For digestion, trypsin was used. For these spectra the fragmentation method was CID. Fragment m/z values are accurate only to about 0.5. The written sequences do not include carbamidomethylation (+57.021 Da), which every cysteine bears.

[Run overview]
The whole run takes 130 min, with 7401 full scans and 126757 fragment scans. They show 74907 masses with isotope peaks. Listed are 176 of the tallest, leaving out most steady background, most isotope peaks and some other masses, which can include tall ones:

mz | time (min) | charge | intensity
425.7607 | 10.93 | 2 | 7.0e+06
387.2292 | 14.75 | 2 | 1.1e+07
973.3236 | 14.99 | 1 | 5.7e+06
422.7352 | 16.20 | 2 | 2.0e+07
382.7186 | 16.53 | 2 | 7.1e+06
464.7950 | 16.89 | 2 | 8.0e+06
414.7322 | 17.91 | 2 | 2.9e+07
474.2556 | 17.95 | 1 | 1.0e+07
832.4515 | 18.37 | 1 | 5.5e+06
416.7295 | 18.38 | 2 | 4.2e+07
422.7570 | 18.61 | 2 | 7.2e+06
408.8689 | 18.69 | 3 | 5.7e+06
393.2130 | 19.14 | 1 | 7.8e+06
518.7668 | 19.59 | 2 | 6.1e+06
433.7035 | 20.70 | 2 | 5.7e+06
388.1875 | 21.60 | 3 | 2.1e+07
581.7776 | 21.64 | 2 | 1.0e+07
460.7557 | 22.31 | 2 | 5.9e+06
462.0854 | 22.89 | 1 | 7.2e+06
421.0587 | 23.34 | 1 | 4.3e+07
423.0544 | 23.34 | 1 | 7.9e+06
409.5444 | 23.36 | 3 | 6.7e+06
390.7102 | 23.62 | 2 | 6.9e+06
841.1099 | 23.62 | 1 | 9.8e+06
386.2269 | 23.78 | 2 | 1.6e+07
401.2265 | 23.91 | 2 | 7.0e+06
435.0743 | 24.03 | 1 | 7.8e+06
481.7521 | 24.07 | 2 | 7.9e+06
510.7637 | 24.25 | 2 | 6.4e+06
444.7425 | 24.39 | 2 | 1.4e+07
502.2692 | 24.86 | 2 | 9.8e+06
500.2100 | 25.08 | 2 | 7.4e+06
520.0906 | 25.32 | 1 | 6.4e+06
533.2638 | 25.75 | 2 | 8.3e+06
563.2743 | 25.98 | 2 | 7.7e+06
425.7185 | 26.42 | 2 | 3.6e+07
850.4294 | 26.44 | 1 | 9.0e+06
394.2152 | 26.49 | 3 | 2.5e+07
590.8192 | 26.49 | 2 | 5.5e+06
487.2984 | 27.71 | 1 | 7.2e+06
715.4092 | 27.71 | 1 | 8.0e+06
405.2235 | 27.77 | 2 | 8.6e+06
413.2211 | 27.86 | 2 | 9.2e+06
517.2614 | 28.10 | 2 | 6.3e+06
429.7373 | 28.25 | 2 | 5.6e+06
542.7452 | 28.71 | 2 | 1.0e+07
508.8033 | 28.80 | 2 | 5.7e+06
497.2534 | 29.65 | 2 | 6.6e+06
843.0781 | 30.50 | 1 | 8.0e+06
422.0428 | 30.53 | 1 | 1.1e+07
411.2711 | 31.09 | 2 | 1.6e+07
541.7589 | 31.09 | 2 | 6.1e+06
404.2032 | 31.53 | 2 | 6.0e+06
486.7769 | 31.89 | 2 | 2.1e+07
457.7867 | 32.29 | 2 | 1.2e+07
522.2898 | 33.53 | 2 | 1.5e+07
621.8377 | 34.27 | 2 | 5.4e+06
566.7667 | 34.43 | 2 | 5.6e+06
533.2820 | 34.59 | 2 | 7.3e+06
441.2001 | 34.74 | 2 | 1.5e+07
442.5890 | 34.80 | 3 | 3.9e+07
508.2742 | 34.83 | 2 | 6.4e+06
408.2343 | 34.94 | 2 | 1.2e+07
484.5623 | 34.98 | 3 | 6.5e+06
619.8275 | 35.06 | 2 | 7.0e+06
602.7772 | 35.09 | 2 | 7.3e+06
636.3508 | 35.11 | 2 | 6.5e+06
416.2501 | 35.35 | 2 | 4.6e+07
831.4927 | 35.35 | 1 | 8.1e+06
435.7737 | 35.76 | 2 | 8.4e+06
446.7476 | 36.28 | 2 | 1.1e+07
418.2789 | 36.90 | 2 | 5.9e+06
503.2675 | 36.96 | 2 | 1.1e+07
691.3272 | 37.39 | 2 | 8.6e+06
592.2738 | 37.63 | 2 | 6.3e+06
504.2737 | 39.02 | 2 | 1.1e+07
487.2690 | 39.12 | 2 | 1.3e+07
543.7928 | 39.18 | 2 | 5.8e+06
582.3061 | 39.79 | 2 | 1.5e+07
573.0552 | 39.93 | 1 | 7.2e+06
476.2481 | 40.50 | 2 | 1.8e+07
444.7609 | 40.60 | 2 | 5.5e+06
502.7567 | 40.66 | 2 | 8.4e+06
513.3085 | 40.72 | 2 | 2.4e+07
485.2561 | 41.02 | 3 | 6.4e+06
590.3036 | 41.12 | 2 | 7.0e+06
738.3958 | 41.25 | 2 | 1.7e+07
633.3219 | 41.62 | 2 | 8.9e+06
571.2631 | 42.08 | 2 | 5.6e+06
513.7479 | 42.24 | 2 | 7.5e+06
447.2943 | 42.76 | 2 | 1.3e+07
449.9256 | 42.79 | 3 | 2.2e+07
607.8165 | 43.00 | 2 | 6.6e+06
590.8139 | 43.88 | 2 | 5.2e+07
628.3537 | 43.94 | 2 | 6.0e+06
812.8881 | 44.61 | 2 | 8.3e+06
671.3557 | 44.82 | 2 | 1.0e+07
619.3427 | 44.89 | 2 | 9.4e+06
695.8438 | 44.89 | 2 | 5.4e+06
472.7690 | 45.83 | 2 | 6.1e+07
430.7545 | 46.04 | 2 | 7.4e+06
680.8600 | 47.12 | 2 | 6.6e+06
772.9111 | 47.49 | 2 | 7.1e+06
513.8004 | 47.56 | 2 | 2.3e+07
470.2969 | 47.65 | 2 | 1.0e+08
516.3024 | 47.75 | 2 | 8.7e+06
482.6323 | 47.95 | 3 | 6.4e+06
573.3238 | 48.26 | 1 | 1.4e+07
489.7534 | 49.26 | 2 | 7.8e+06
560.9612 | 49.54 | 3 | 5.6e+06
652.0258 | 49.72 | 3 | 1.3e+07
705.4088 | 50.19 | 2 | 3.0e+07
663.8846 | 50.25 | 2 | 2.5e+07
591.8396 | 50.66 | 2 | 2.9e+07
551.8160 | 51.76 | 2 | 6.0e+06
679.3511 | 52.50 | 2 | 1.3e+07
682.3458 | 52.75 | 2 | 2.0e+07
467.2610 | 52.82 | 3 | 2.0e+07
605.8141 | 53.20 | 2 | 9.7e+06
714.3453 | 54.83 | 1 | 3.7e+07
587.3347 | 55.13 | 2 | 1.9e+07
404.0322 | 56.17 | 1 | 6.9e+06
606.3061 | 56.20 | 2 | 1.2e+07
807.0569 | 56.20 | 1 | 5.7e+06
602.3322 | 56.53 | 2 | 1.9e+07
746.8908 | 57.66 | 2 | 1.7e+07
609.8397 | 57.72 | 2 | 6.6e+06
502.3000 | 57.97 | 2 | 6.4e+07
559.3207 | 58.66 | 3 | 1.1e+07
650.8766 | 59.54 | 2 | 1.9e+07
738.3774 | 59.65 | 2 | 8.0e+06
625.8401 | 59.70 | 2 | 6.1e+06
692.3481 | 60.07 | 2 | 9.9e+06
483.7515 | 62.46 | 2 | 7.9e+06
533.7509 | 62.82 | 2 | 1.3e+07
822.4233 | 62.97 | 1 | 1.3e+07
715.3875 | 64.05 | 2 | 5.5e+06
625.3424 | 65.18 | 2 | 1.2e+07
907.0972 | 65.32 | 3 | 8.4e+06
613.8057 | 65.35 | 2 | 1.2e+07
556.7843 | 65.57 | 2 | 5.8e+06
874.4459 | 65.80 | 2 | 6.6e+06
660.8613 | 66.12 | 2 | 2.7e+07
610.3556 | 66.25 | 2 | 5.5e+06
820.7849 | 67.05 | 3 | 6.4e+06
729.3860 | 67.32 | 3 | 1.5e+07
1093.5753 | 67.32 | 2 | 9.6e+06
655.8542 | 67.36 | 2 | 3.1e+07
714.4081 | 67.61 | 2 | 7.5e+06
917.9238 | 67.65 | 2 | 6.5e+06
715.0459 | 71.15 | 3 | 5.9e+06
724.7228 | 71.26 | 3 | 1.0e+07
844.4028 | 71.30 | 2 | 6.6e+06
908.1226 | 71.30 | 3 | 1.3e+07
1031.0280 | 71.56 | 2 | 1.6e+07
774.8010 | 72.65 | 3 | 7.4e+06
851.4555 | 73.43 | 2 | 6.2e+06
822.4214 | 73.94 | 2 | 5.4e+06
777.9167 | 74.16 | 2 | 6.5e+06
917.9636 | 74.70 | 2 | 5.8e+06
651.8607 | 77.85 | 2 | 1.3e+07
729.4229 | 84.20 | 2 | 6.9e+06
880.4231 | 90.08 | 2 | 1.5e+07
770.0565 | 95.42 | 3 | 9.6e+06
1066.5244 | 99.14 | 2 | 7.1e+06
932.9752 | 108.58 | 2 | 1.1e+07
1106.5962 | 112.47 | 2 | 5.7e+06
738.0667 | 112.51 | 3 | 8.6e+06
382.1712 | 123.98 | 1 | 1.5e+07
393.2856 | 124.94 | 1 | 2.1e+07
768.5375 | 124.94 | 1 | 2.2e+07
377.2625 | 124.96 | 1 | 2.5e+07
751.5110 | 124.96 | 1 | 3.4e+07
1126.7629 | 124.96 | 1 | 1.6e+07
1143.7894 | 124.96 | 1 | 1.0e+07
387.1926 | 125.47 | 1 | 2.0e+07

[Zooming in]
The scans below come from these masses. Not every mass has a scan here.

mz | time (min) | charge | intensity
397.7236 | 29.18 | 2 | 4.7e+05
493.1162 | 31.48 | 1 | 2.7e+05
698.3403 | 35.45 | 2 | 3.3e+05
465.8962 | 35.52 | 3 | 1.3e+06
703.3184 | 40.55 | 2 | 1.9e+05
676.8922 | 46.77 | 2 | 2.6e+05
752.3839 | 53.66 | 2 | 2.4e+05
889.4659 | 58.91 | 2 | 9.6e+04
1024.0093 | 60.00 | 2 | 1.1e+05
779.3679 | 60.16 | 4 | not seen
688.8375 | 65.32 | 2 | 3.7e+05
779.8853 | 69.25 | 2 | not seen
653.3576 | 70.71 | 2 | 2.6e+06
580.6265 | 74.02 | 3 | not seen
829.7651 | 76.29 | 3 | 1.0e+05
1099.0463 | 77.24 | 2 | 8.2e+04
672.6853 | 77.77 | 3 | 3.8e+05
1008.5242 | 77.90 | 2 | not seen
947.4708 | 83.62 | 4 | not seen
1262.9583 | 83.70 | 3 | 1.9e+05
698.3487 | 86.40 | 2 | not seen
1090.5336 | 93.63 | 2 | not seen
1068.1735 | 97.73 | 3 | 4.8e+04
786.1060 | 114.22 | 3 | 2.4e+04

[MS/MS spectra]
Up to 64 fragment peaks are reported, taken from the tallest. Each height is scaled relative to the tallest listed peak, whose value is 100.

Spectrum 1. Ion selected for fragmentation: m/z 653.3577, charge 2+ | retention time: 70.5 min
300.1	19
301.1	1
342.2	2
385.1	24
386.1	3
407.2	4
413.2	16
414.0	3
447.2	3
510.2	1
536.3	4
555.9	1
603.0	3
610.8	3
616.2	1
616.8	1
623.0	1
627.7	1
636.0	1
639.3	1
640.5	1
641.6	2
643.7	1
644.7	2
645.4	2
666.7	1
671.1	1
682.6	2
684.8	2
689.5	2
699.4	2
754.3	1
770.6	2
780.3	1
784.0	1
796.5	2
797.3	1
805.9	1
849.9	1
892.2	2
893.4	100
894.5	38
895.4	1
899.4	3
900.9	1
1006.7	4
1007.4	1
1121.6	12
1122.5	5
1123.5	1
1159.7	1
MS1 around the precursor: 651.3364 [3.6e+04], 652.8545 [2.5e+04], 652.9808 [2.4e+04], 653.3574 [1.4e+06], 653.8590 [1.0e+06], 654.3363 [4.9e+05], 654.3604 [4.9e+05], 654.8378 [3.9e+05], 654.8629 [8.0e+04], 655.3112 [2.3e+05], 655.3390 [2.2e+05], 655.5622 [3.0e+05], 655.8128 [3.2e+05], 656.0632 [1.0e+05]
Candidate: IADIPFLEPYK
Probability: 99%
Ions assigned:
mz,ion
407.2,y3
536.3,y4
796.5,y6
893.4,y7
447.2,y7(2+)
1006.7,y8
1121.6,y9
300.1,b3
413.2,b4
899.4,b8
385.1,a4
414.0,b4 isotope
894.5,y7 isotope
1122.5,y9 isotope

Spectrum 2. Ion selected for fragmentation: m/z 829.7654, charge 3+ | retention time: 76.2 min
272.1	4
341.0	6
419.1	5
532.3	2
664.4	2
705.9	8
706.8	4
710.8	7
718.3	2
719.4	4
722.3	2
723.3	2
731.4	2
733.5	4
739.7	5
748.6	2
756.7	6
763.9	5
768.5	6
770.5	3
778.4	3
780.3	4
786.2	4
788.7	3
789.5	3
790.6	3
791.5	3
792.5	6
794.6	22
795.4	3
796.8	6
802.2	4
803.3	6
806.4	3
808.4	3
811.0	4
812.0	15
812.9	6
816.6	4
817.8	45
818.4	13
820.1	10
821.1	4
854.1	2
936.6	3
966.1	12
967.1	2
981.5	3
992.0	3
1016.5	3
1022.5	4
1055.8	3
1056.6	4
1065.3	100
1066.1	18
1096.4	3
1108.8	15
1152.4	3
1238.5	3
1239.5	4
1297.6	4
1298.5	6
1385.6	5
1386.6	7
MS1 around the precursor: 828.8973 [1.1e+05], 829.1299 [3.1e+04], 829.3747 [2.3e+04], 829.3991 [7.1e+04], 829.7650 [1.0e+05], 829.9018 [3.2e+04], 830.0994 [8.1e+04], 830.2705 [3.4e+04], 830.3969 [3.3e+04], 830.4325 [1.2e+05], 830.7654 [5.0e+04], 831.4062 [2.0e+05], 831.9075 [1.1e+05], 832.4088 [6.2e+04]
Candidate: (ac)-AASSPTPGSGLGTILAAGDRDYLVR
Probability: 99%
Ions assigned:
mz,ion
936.6,y7
966.1,y19(2+)
1016.5,y20(2+)
1065.3,y21(2+)
1108.8,y22(2+)
272.1,b3
1239.5,b14
532.3,y4-H2O

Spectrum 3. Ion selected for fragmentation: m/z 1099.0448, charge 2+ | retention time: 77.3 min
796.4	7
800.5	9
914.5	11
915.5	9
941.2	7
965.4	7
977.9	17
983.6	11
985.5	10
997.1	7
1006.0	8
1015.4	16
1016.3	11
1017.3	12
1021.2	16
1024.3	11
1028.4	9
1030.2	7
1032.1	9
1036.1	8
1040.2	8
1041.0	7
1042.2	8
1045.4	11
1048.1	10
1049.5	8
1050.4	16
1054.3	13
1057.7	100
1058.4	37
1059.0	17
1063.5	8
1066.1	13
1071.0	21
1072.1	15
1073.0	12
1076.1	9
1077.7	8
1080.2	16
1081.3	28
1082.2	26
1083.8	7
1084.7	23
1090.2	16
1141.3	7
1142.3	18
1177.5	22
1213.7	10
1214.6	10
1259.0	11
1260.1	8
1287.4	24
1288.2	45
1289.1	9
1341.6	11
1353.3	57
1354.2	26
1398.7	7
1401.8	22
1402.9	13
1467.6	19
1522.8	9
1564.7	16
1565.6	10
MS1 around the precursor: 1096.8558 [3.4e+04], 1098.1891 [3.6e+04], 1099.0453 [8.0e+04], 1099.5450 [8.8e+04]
Candidate: QIYDIYGMEGLNSGLELGPK
Probability: 90%
Ions assigned:
mz,ion
800.5,y8
914.5,y9
1084.7,y11
1213.7,y12
1401.8,y14
1564.7,y15
796.4,b6
1467.6,b13-NH3
1090.2,parent-H2O(2+)
1214.6,y12 isotope
1402.9,y14 isotope
1565.6,y15 isotope

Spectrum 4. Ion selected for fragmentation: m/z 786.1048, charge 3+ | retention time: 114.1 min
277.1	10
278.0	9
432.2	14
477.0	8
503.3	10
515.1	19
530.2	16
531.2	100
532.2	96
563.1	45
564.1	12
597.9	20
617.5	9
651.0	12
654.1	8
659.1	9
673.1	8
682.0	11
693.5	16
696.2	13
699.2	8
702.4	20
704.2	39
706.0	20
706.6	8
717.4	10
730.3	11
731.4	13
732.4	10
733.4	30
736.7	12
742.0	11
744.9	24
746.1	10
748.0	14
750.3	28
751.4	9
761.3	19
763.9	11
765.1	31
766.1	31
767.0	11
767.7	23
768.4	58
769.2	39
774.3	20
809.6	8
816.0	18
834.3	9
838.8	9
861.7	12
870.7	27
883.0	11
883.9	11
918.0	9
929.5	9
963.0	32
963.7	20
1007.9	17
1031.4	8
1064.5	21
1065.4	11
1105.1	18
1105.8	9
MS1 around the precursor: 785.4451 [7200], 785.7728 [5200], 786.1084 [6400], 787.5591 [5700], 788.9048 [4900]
Candidate: NLLTSSDPEVVVAALETLASVVK isolated at M+1
Probability: 55%
Ions assigned:
mz,ion
432.2,y4
503.3,y5
717.4,y7
1007.9,y20(2+)
1064.5,y21(2+)
731.4,b7
963.0,b19(2+)
1105.1,b22(2+)
861.7,b17-H2O(2+) or y17-H2O(2+)
870.7,y17(2+) or b17(2+)

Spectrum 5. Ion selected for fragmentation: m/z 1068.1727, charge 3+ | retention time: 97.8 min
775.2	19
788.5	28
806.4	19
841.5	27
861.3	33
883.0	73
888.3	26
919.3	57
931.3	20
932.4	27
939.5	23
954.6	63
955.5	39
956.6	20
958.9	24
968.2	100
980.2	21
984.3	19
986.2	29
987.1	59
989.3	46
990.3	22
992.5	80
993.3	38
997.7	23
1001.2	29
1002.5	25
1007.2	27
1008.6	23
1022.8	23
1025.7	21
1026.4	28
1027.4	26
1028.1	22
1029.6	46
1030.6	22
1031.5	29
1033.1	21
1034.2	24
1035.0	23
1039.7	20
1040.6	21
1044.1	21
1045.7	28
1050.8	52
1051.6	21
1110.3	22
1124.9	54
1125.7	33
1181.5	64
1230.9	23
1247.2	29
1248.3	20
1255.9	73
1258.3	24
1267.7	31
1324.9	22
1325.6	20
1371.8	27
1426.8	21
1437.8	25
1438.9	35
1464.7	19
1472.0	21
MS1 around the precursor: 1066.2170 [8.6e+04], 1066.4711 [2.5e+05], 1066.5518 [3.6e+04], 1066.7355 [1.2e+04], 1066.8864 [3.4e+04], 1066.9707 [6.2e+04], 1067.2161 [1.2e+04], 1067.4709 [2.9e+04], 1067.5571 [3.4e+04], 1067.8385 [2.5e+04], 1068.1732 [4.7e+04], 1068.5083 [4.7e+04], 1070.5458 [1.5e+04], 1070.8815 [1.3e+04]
Candidate: ELAELDAVLAELGISENTSDAAQDGNNNAEK isolated at M+1
Probability: 85%
Ions assigned:
mz,ion
861.3,y8
989.3,y9
775.2,y15(2+)
883.0,y17(2+)
939.5,y18(2+)
968.2,y19(2+)
1124.9,y22(2+)
1181.5,y23(2+)
1230.9,y24(2+)
841.5,b8
954.6,b9
1025.7,b10
1267.7,b12
1437.8,b14
955.5,b9 isotope
990.3,y9 isotope

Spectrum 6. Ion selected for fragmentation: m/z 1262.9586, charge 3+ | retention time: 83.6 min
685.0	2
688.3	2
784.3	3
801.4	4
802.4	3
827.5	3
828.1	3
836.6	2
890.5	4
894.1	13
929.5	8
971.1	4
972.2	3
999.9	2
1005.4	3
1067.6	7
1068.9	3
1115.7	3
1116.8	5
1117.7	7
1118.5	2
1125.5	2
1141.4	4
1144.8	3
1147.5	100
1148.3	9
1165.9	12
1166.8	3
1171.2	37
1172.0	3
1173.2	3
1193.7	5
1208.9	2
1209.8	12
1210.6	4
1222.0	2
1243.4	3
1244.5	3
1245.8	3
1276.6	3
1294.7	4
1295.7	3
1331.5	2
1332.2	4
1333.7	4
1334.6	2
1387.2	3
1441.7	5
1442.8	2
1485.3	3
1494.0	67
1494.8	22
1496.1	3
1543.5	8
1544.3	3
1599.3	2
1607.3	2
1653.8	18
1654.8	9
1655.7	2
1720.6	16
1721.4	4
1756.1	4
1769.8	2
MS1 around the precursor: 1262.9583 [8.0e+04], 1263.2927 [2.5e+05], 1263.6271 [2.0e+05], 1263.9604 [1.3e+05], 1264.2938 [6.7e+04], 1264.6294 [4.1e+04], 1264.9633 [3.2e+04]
Candidate: YIAPEQVPVQFGGLFKEDDPDFTTSDSVTELTIK
Probability: 90%
Ions assigned:
mz,ion
890.5,y8
1193.7,y11
1294.7,y12
1441.7,y13
1653.8,y15
827.5,y15(2+)
1494.0,y27(2+)
1543.5,y28(2+)
1607.3,y29(2+)
1720.6,y31(2+)
1147.5,y31(3+)
1171.2,y32(3+)
801.4,b7
1067.6,b19(2+)
1295.7,y12 isotope
1442.8,y13 isotope
1654.8,y15 isotope

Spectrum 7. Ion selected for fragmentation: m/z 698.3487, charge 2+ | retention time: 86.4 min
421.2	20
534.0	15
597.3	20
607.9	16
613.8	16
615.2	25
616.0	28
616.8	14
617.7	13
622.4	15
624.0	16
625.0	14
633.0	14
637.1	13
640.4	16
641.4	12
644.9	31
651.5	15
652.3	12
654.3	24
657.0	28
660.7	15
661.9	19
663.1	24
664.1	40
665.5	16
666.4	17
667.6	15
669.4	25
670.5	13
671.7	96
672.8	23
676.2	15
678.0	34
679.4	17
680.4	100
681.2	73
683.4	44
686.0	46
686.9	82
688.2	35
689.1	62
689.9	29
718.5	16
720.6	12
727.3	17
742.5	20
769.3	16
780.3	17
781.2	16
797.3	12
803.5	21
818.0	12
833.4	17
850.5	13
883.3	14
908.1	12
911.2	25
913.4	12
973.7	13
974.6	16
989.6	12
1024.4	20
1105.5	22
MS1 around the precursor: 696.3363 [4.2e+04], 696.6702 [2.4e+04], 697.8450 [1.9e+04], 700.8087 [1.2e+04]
Candidate: GITVLMDMLMDR isolated at M+1
Probability: 75%
Ions assigned:
mz,ion
421.2,y3
780.3,y6
911.2,y7
1024.4,y8
669.4,y11(2+)
615.2,b6
974.6,b9
1105.5,b10
597.3,b6-H2O
689.1,parent-H2O(2+)

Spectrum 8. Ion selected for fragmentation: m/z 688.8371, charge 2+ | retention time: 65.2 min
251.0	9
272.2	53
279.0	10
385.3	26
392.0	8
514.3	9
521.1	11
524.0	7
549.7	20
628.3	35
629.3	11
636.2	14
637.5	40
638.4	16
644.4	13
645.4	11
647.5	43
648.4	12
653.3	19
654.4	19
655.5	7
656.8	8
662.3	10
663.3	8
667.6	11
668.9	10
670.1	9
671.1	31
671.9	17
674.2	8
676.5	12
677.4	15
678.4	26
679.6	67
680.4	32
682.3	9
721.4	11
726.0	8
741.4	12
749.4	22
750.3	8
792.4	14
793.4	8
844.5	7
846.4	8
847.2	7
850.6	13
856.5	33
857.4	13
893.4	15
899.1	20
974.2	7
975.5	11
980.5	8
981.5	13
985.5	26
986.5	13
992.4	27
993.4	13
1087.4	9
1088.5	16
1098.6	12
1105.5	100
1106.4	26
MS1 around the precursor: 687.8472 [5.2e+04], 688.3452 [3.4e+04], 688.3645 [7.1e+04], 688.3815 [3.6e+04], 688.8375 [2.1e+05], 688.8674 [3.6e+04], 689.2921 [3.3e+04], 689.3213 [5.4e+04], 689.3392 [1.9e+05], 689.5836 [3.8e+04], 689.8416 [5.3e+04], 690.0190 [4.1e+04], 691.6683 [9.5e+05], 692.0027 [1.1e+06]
Candidate: DYLEDINEIPR
Probability: 99%
Ions assigned:
mz,ion
272.2,y2
385.3,y3
514.3,y4
628.3,y5
741.4,y6
856.5,y7
985.5,y8
1098.6,y9
279.0,b2
521.1,b4
636.2,b5
749.4,b6
992.4,b8
1105.5,b9
846.4,b7-NH3
975.5,b8-NH3
1087.4,b9-H2O
1088.5,b9-NH3
251.0,a2
679.6,parent-H2O(2+)
629.3,y5 isotope
750.3,b6 isotope
857.4,y7 isotope
986.5,y8 isotope
993.4,b8 isotope
1106.4,b9 isotope

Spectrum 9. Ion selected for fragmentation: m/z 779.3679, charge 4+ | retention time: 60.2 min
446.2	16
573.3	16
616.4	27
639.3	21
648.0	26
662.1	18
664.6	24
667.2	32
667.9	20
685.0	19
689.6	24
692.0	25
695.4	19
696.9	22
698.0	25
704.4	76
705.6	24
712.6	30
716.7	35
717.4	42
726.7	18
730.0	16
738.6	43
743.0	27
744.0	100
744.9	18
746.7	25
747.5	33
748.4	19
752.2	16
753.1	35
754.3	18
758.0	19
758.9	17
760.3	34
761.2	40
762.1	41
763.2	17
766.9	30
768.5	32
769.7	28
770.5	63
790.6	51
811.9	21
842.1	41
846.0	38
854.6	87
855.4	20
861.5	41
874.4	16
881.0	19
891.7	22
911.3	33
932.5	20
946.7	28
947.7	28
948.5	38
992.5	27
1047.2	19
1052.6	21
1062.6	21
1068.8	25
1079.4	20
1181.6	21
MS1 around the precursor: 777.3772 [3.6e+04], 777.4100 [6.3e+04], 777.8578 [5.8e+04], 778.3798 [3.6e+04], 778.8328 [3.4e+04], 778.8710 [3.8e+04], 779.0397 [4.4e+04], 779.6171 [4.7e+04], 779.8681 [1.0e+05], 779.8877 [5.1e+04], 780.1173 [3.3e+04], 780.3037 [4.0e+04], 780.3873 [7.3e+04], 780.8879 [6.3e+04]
Candidate: SGQPGHQNPDLYIQFVTSYQHPEGQMR
Probability: 99%
Ions assigned:
mz,ion
717.4,y6
573.3,y9(2+)
790.6,y13(2+)
911.3,y15(2+)
992.5,y16(2+)
662.1,y16(3+)
770.5,y19(3+)
648.0,b12(2+)
704.4,b13(2+)
768.5,b14(2+)
842.1,b15(2+)
891.7,b16(2+)
695.4,b13-H2O(2+)
854.6,y14(2+) or y7

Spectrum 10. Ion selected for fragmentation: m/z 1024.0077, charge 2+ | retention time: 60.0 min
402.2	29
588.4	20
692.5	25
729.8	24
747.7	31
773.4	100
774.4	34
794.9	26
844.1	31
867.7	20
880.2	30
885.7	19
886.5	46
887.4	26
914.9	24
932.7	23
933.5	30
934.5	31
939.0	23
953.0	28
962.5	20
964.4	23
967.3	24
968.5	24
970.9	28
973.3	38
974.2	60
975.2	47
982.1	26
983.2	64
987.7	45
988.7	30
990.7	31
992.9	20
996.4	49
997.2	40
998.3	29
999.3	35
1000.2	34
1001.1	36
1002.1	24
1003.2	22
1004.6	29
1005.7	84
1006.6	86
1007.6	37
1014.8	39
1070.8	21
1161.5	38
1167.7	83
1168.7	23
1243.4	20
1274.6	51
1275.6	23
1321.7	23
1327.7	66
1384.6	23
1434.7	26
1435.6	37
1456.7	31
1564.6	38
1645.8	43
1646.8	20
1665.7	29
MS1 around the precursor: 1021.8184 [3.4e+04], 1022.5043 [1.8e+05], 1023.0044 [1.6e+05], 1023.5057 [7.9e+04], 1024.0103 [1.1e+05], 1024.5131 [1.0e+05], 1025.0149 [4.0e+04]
Candidate: AAGIDYECPALIGSVQPSAK
Probability: 99%
Ions assigned:
mz,ion
402.2,y4
773.4,y8
886.5,y9
1070.8,y11
1167.7,y12
1327.7,y13
1456.7,y14
953.0,y18(2+)
1161.5,b11
1274.6,b12
1645.8,b16
1014.8,parent-H2O(2+)
774.4,y8 isotope
887.4,y9 isotope
1168.7,y12 isotope
1275.6,b12 isotope
1646.8,b16 isotope

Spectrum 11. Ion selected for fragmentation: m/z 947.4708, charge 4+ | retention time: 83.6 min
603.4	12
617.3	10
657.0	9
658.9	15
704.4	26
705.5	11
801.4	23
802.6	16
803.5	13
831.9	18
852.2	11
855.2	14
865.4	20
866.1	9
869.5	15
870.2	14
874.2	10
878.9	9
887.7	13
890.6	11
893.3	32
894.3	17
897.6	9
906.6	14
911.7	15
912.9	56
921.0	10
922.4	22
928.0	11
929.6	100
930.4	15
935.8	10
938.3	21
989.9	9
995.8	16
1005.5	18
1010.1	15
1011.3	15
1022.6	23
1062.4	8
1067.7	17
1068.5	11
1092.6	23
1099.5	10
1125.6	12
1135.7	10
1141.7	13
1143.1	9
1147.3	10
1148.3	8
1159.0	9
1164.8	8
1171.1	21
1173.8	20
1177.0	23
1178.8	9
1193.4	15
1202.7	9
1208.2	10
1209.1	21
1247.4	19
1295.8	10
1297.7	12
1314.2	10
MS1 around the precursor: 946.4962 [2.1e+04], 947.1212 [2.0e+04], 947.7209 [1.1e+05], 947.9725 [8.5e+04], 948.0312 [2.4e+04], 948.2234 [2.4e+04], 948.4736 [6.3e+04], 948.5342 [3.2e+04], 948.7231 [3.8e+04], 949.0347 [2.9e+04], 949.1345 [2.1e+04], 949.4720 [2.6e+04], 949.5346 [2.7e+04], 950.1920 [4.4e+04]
The same neutral mass as scan 6, at another charge and at about the same time. Recurring here: scan 6's b7, b19(2+) and y8.
Candidate: YIAPEQVPVQFGGLFKEDDPDFTTSDSVTELTIK
Probability: 99%
Ions assigned:
mz,ion
603.4,y5
704.4,y6
890.6,y8
1005.5,y9
1092.6,y10
801.4,b7
1125.6,b10
1010.1,b18(2+)
1067.7,b19(2+)
1297.7,b23(2+)
705.5,y6 isotope

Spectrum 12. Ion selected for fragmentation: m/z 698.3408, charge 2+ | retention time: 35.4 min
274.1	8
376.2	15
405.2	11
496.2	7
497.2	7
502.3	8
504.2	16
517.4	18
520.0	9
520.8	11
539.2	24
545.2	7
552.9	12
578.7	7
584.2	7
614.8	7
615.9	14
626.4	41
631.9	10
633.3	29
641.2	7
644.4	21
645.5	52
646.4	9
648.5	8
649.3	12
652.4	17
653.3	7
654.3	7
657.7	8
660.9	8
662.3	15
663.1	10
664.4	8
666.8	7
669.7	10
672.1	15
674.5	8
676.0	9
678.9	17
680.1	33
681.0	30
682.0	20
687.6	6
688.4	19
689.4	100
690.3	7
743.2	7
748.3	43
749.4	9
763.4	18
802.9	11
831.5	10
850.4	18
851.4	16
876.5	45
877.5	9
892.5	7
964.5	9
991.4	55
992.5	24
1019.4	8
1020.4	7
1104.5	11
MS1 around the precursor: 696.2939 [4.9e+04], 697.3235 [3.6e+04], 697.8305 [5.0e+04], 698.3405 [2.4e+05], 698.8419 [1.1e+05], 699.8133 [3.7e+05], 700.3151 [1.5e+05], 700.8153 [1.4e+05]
Candidate: GSFLDKDEVTER
Probability: 99%
Ions assigned:
mz,ion
504.2,y4
633.3,y5
748.3,y6
876.5,y7
991.4,y8
1104.5,y9
552.9,y9(2+)
626.4,y10(2+)
763.4,b7
892.5,b8
274.1,b3-H2O
502.3,b5-H2O
405.2,y3 or b4
689.4,parent-H2O(2+)
749.4,y6 isotope
877.5,y7 isotope
992.5,y8 isotope

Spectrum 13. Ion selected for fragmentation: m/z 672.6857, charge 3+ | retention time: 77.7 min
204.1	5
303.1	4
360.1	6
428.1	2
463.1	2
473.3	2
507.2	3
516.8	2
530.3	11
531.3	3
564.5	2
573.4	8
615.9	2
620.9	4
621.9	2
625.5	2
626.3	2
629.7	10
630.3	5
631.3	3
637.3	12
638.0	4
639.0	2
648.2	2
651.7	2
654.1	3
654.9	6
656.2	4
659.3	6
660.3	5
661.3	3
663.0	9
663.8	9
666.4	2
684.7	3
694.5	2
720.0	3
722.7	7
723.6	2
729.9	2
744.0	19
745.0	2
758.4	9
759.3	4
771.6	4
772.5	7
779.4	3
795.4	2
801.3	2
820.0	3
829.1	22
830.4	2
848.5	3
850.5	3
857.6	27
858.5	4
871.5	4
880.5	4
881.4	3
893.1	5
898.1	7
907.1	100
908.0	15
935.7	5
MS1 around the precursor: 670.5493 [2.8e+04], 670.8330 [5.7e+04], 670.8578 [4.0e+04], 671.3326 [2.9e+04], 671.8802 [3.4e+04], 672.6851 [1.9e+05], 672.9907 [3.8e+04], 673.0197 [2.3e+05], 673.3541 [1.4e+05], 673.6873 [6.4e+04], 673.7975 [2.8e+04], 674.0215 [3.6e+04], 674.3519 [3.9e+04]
Candidate: GREDVSGEMALLVEGLGVGK
Probability: 99%
Ions assigned:
mz,ion
204.1,y2
303.1,y3
360.1,y4
473.3,y5
530.3,y6
659.3,y7
758.4,y8
871.5,y9
830.4,b8
516.8,b10(2+)
573.4,b11(2+)
629.7,b12(2+)
744.0,b14(2+)
772.5,b15(2+)
857.6,b17(2+)
907.1,b18(2+)
829.1,b16(2+) or y17-NH3(2+)
531.3,y6 isotope
759.3,y8 isotope

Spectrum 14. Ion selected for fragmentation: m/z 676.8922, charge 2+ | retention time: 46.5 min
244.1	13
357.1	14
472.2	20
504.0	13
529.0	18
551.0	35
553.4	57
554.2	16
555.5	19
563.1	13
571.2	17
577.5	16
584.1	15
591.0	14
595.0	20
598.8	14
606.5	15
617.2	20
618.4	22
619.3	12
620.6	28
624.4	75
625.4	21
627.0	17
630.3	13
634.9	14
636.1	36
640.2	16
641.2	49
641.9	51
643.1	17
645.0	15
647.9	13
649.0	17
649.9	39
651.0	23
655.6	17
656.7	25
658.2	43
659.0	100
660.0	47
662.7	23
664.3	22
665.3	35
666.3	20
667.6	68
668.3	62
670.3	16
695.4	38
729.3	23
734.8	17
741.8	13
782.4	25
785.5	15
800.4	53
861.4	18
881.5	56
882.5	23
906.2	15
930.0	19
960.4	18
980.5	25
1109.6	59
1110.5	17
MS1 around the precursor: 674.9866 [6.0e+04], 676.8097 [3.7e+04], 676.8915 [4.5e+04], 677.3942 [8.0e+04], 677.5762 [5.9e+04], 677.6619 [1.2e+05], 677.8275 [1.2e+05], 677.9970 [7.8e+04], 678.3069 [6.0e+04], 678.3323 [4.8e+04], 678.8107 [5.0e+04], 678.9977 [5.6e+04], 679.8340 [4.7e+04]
Candidate: TATVVGEAAPVLPK
Probability: 99%
Ions assigned:
mz,ion
244.1,y2
553.4,y5
624.4,y6
695.4,y7
881.5,y9
980.5,y10
591.0,y12(2+)
472.2,b5
658.2,b7
729.3,b8
800.4,b9
1109.6,b12
782.4,b9-H2O
630.3,a7
667.6,parent-H2O(2+)
554.2,y5 isotope
625.4,y6 isotope
882.5,y9 isotope
1110.5,b12 isotope

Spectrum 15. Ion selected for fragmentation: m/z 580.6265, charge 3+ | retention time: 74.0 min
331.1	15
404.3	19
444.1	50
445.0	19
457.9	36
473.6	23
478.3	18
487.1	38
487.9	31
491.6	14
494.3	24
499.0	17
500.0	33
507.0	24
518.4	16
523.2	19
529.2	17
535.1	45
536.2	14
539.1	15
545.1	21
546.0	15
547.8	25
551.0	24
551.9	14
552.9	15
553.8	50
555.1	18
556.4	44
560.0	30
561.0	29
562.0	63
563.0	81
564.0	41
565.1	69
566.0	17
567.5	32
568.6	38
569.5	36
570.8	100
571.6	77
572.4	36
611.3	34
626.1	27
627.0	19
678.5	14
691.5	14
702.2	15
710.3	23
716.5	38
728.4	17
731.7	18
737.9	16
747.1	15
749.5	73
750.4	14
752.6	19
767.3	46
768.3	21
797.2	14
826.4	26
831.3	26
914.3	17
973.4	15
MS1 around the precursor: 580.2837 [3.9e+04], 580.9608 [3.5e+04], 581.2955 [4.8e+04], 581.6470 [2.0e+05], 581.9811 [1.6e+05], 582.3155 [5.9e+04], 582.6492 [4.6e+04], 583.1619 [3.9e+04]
Candidate: EIPGNALMFGVYEATK
Probability: 90%
Ions assigned:
mz,ion
611.3,y5
710.3,y6
767.3,y7
914.3,y8
457.9,y8(2+)
523.2,y9(2+)
749.5,y14(2+)
826.4,b8
973.4,b9
487.1,b9(2+)
747.1,b14(2+)
494.3,b5-NH3
556.4,b11-H2O(2+)
768.3,y7 isotope

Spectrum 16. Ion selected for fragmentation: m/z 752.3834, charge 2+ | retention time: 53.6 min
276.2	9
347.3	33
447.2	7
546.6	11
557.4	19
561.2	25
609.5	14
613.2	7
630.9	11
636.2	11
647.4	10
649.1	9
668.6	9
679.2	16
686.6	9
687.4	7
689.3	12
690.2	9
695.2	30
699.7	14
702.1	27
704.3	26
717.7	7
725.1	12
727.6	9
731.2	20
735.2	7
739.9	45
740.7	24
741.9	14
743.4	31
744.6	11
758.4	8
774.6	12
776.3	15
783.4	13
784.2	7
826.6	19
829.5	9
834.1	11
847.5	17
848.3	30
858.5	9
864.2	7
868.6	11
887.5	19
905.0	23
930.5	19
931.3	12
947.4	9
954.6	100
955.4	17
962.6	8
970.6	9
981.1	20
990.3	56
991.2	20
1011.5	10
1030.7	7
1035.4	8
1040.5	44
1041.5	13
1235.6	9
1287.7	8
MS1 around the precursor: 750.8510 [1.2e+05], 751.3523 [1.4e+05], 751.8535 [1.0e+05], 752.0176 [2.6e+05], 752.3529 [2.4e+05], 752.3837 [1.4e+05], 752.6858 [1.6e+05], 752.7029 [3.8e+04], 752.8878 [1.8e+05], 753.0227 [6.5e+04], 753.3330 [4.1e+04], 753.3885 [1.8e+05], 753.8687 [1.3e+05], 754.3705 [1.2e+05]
Candidate: ITEMVEEDPLTVK
Probability: 25%
Ions assigned:
mz,ion
347.3,y3
557.4,y5
930.5,y8
947.4,b8
783.4,y7-H2O
1011.5,y9-H2O
447.2,a4
743.4,parent-H2O(2+)
931.3,y8 isotope

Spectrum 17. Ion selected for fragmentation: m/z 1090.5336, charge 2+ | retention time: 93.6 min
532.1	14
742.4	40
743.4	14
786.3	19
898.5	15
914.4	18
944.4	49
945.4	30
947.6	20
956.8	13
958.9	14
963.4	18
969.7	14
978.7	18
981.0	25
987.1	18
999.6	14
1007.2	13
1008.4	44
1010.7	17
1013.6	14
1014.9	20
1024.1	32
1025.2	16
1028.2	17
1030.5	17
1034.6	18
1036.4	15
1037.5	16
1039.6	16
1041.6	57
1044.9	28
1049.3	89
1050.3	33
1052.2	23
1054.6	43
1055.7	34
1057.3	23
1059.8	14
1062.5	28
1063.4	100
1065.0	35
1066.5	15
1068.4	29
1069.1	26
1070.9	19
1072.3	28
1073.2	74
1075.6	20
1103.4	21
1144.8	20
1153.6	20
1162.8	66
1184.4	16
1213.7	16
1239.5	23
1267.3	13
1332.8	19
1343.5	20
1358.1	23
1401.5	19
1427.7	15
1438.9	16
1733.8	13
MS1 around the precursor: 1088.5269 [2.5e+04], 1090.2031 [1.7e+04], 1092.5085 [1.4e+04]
Against scan 3, this peptide measures about 17.02 Da lighter. Recurring here: scan 3's y9, y12 and y14.
Candidate: (pyro)-QIYDIYGMEGLNSGLELGPK
Probability: 90%
Ions assigned:
mz,ion
914.4,y9
1213.7,y12
1401.5,y14
978.7,y18(2+)
1153.6,b10
1066.5,y11-H2O
1068.4,a9

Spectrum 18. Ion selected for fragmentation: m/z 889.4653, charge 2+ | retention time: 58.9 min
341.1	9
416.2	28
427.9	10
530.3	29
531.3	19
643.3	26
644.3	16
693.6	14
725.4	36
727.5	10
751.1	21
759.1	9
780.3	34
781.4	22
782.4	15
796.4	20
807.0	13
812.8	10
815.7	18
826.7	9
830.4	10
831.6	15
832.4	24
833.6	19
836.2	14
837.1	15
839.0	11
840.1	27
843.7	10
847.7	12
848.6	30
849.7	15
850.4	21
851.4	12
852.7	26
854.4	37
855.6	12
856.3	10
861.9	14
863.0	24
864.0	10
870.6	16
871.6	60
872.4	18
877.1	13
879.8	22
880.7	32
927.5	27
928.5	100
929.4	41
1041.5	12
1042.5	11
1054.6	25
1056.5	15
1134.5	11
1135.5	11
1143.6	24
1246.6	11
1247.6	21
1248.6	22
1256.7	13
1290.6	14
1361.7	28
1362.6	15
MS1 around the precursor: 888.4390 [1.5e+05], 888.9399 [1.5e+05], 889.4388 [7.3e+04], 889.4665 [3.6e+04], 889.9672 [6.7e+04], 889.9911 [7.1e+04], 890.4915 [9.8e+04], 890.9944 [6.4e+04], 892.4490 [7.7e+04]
Candidate: CTLLFSQPTTVAANVR
Probability: 90%
Ions assigned:
mz,ion
530.3,y5
416.2,y8(2+)
928.5,y9
1056.5,y10
1143.6,y11
1290.6,y12
759.1,y14(2+)
850.4,b7
1248.6,b11
832.4,b7-H2O
880.7,parent-H2O(2+)
851.4,b7 isotope
929.4,y9 isotope

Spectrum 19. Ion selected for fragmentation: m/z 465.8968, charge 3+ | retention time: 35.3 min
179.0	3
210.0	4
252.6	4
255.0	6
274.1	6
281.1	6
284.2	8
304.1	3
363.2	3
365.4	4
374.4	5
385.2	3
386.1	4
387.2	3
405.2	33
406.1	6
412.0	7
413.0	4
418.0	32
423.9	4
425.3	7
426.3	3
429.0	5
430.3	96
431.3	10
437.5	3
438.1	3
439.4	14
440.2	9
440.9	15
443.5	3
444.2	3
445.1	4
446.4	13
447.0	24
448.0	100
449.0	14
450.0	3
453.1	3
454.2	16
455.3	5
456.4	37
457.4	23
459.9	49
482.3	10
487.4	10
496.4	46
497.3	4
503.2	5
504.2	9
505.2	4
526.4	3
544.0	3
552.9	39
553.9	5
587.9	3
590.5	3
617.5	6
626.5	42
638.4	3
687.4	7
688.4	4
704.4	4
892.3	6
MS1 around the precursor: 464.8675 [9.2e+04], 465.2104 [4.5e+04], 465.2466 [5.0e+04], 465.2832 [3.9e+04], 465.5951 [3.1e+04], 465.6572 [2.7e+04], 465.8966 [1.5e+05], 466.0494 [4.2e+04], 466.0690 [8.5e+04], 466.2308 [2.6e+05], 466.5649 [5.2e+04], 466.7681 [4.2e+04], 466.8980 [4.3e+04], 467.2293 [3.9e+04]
Same neutral mass as scan 12, at another charge and at about the same time. Recurring here: that scan's b8, y4, y9(2+) and y10(2+).
Candidate: GSFLDKDEVTER
Probability: 99%
Ions assigned:
mz,ion
304.1,y2
504.2,y4
552.9,y9(2+)
626.5,y10(2+)
418.0,y10(3+)
892.3,b8
274.1,b3-H2O
405.2,y3 or b4
447.0,b8(2+) or y11(3+)
487.4,b9-H2O(2+) or y8-H2O(2+)
496.4,y8(2+) or b9(2+)
459.9,parent-H2O(3+)
505.2,y4 isotope

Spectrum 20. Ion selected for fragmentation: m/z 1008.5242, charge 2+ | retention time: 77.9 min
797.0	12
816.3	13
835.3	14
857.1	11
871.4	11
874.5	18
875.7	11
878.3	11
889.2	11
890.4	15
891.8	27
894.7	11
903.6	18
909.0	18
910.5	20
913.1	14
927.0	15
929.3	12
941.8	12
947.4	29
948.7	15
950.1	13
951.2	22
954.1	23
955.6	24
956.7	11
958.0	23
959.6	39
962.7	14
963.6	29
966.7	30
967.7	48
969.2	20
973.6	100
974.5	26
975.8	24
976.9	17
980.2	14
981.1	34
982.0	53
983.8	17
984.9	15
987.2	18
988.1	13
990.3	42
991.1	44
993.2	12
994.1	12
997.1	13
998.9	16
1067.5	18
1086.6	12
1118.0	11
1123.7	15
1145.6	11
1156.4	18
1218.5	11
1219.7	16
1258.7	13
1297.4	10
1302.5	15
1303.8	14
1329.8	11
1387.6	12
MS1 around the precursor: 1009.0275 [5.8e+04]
Candidate: GREDVSGEMALLVEGLGVGK
Probability: 90%
Ions assigned:
mz,ion
871.4,y9
1145.6,b11
1258.7,b12

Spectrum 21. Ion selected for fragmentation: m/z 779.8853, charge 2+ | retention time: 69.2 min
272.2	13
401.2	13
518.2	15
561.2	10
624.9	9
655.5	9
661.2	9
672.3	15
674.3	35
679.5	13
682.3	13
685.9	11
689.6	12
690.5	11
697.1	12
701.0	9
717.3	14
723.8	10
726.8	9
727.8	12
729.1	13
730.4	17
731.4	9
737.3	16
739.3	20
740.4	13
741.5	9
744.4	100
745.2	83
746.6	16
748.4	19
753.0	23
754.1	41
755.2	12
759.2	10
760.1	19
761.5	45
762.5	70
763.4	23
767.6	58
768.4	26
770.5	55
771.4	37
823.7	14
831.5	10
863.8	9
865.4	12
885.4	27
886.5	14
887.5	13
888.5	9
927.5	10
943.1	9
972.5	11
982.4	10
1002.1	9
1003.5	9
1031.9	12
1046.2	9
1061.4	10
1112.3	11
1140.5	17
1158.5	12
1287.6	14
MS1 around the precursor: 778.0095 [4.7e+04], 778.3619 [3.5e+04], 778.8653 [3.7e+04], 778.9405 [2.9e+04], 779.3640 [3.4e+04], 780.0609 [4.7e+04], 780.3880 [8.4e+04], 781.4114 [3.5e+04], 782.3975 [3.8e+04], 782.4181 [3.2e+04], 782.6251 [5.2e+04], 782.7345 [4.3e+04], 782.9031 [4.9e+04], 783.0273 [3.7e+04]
Candidate: GAQWTEVISWEPR
Probability: 90%
Ions assigned:
mz,ion
272.2,y2
401.2,y3
674.3,y5
885.4,b8
972.5,b9
1158.5,b10
1287.6,b11
1140.5,b10-H2O
770.5,parent-H2O(2+)

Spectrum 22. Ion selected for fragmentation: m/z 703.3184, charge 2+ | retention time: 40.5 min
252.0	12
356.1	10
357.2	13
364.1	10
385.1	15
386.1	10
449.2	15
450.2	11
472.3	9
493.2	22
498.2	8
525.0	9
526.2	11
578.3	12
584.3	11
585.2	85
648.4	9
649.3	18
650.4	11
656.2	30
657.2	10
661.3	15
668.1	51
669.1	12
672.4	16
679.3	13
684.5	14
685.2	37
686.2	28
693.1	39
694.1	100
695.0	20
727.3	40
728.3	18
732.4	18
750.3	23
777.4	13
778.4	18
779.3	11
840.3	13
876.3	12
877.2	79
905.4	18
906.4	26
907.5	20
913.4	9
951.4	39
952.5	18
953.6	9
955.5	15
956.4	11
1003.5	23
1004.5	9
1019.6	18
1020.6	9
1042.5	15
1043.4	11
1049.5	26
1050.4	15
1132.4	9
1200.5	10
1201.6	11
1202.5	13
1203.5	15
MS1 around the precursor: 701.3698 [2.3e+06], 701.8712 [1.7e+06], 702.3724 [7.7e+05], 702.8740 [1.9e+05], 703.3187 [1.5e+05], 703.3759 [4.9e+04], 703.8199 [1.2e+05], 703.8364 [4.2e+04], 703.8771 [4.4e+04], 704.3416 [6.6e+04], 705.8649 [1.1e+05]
Candidate: TTAEYLAYECGK
Probability: 99%
Ions assigned:
mz,ion
364.1,y3
493.2,y4
656.2,y5
727.3,y6
840.3,y7
1003.5,y8
1132.4,y9
1203.5,y10
679.3,b6
750.3,b7
913.4,b8
1042.5,b9
1202.5,b10
385.1,b4-H2O
661.3,b6-H2O
732.4,b7-H2O
694.1,parent-H2O(2+)
657.2,y5 isotope
728.3,y6 isotope
1004.5,y8 isotope
1043.4,b9 isotope

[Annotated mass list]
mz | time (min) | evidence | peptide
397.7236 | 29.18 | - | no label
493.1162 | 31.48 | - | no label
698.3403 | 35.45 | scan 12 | GSFLDKDEVTER
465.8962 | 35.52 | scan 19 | GSFLDKDEVTER
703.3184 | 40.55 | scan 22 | TTAEYLAYECGK
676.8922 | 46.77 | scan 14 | TATVVGEAAPVLPK
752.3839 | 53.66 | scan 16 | ITEMVEEDPLTVK (only a guess)
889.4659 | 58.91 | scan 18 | CTLLFSQPTTVAANVR
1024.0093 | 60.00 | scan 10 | AAGIDYECPALIGSVQPSAK
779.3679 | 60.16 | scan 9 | SGQPGHQNPDLYIQFVTSYQHPEGQMR
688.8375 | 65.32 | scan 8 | DYLEDINEIPR
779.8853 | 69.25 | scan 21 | GAQWTEVISWEPR
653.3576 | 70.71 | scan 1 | IADIPFLEPYK
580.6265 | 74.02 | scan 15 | EIPGNALMFGVYEATK
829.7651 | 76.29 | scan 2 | (ac)-AASSPTPGSGLGTILAAGDRDYLVR
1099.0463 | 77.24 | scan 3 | QIYDIYGMEGLNSGLELGPK
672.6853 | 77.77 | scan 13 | GREDVSGEMALLVEGLGVGK
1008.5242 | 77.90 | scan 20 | GREDVSGEMALLVEGLGVGK
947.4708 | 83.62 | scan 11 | YIAPEQVPVQFGGLFKEDDPDFTTSDSVTELTIK
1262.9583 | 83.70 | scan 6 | YIAPEQVPVQFGGLFKEDDPDFTTSDSVTELTIK
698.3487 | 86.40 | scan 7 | GITVLMDMLMDR isolated at M+1 (uncertain)
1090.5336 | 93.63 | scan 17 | (pyro)-QIYDIYGMEGLNSGLELGPK
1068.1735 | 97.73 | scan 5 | ELAELDAVLAELGISENTSDAAQDGNNNAEK isolated at M+1
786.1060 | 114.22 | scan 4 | NLLTSSDPEVVVAALETLASVVK isolated at M+1 (uncertain)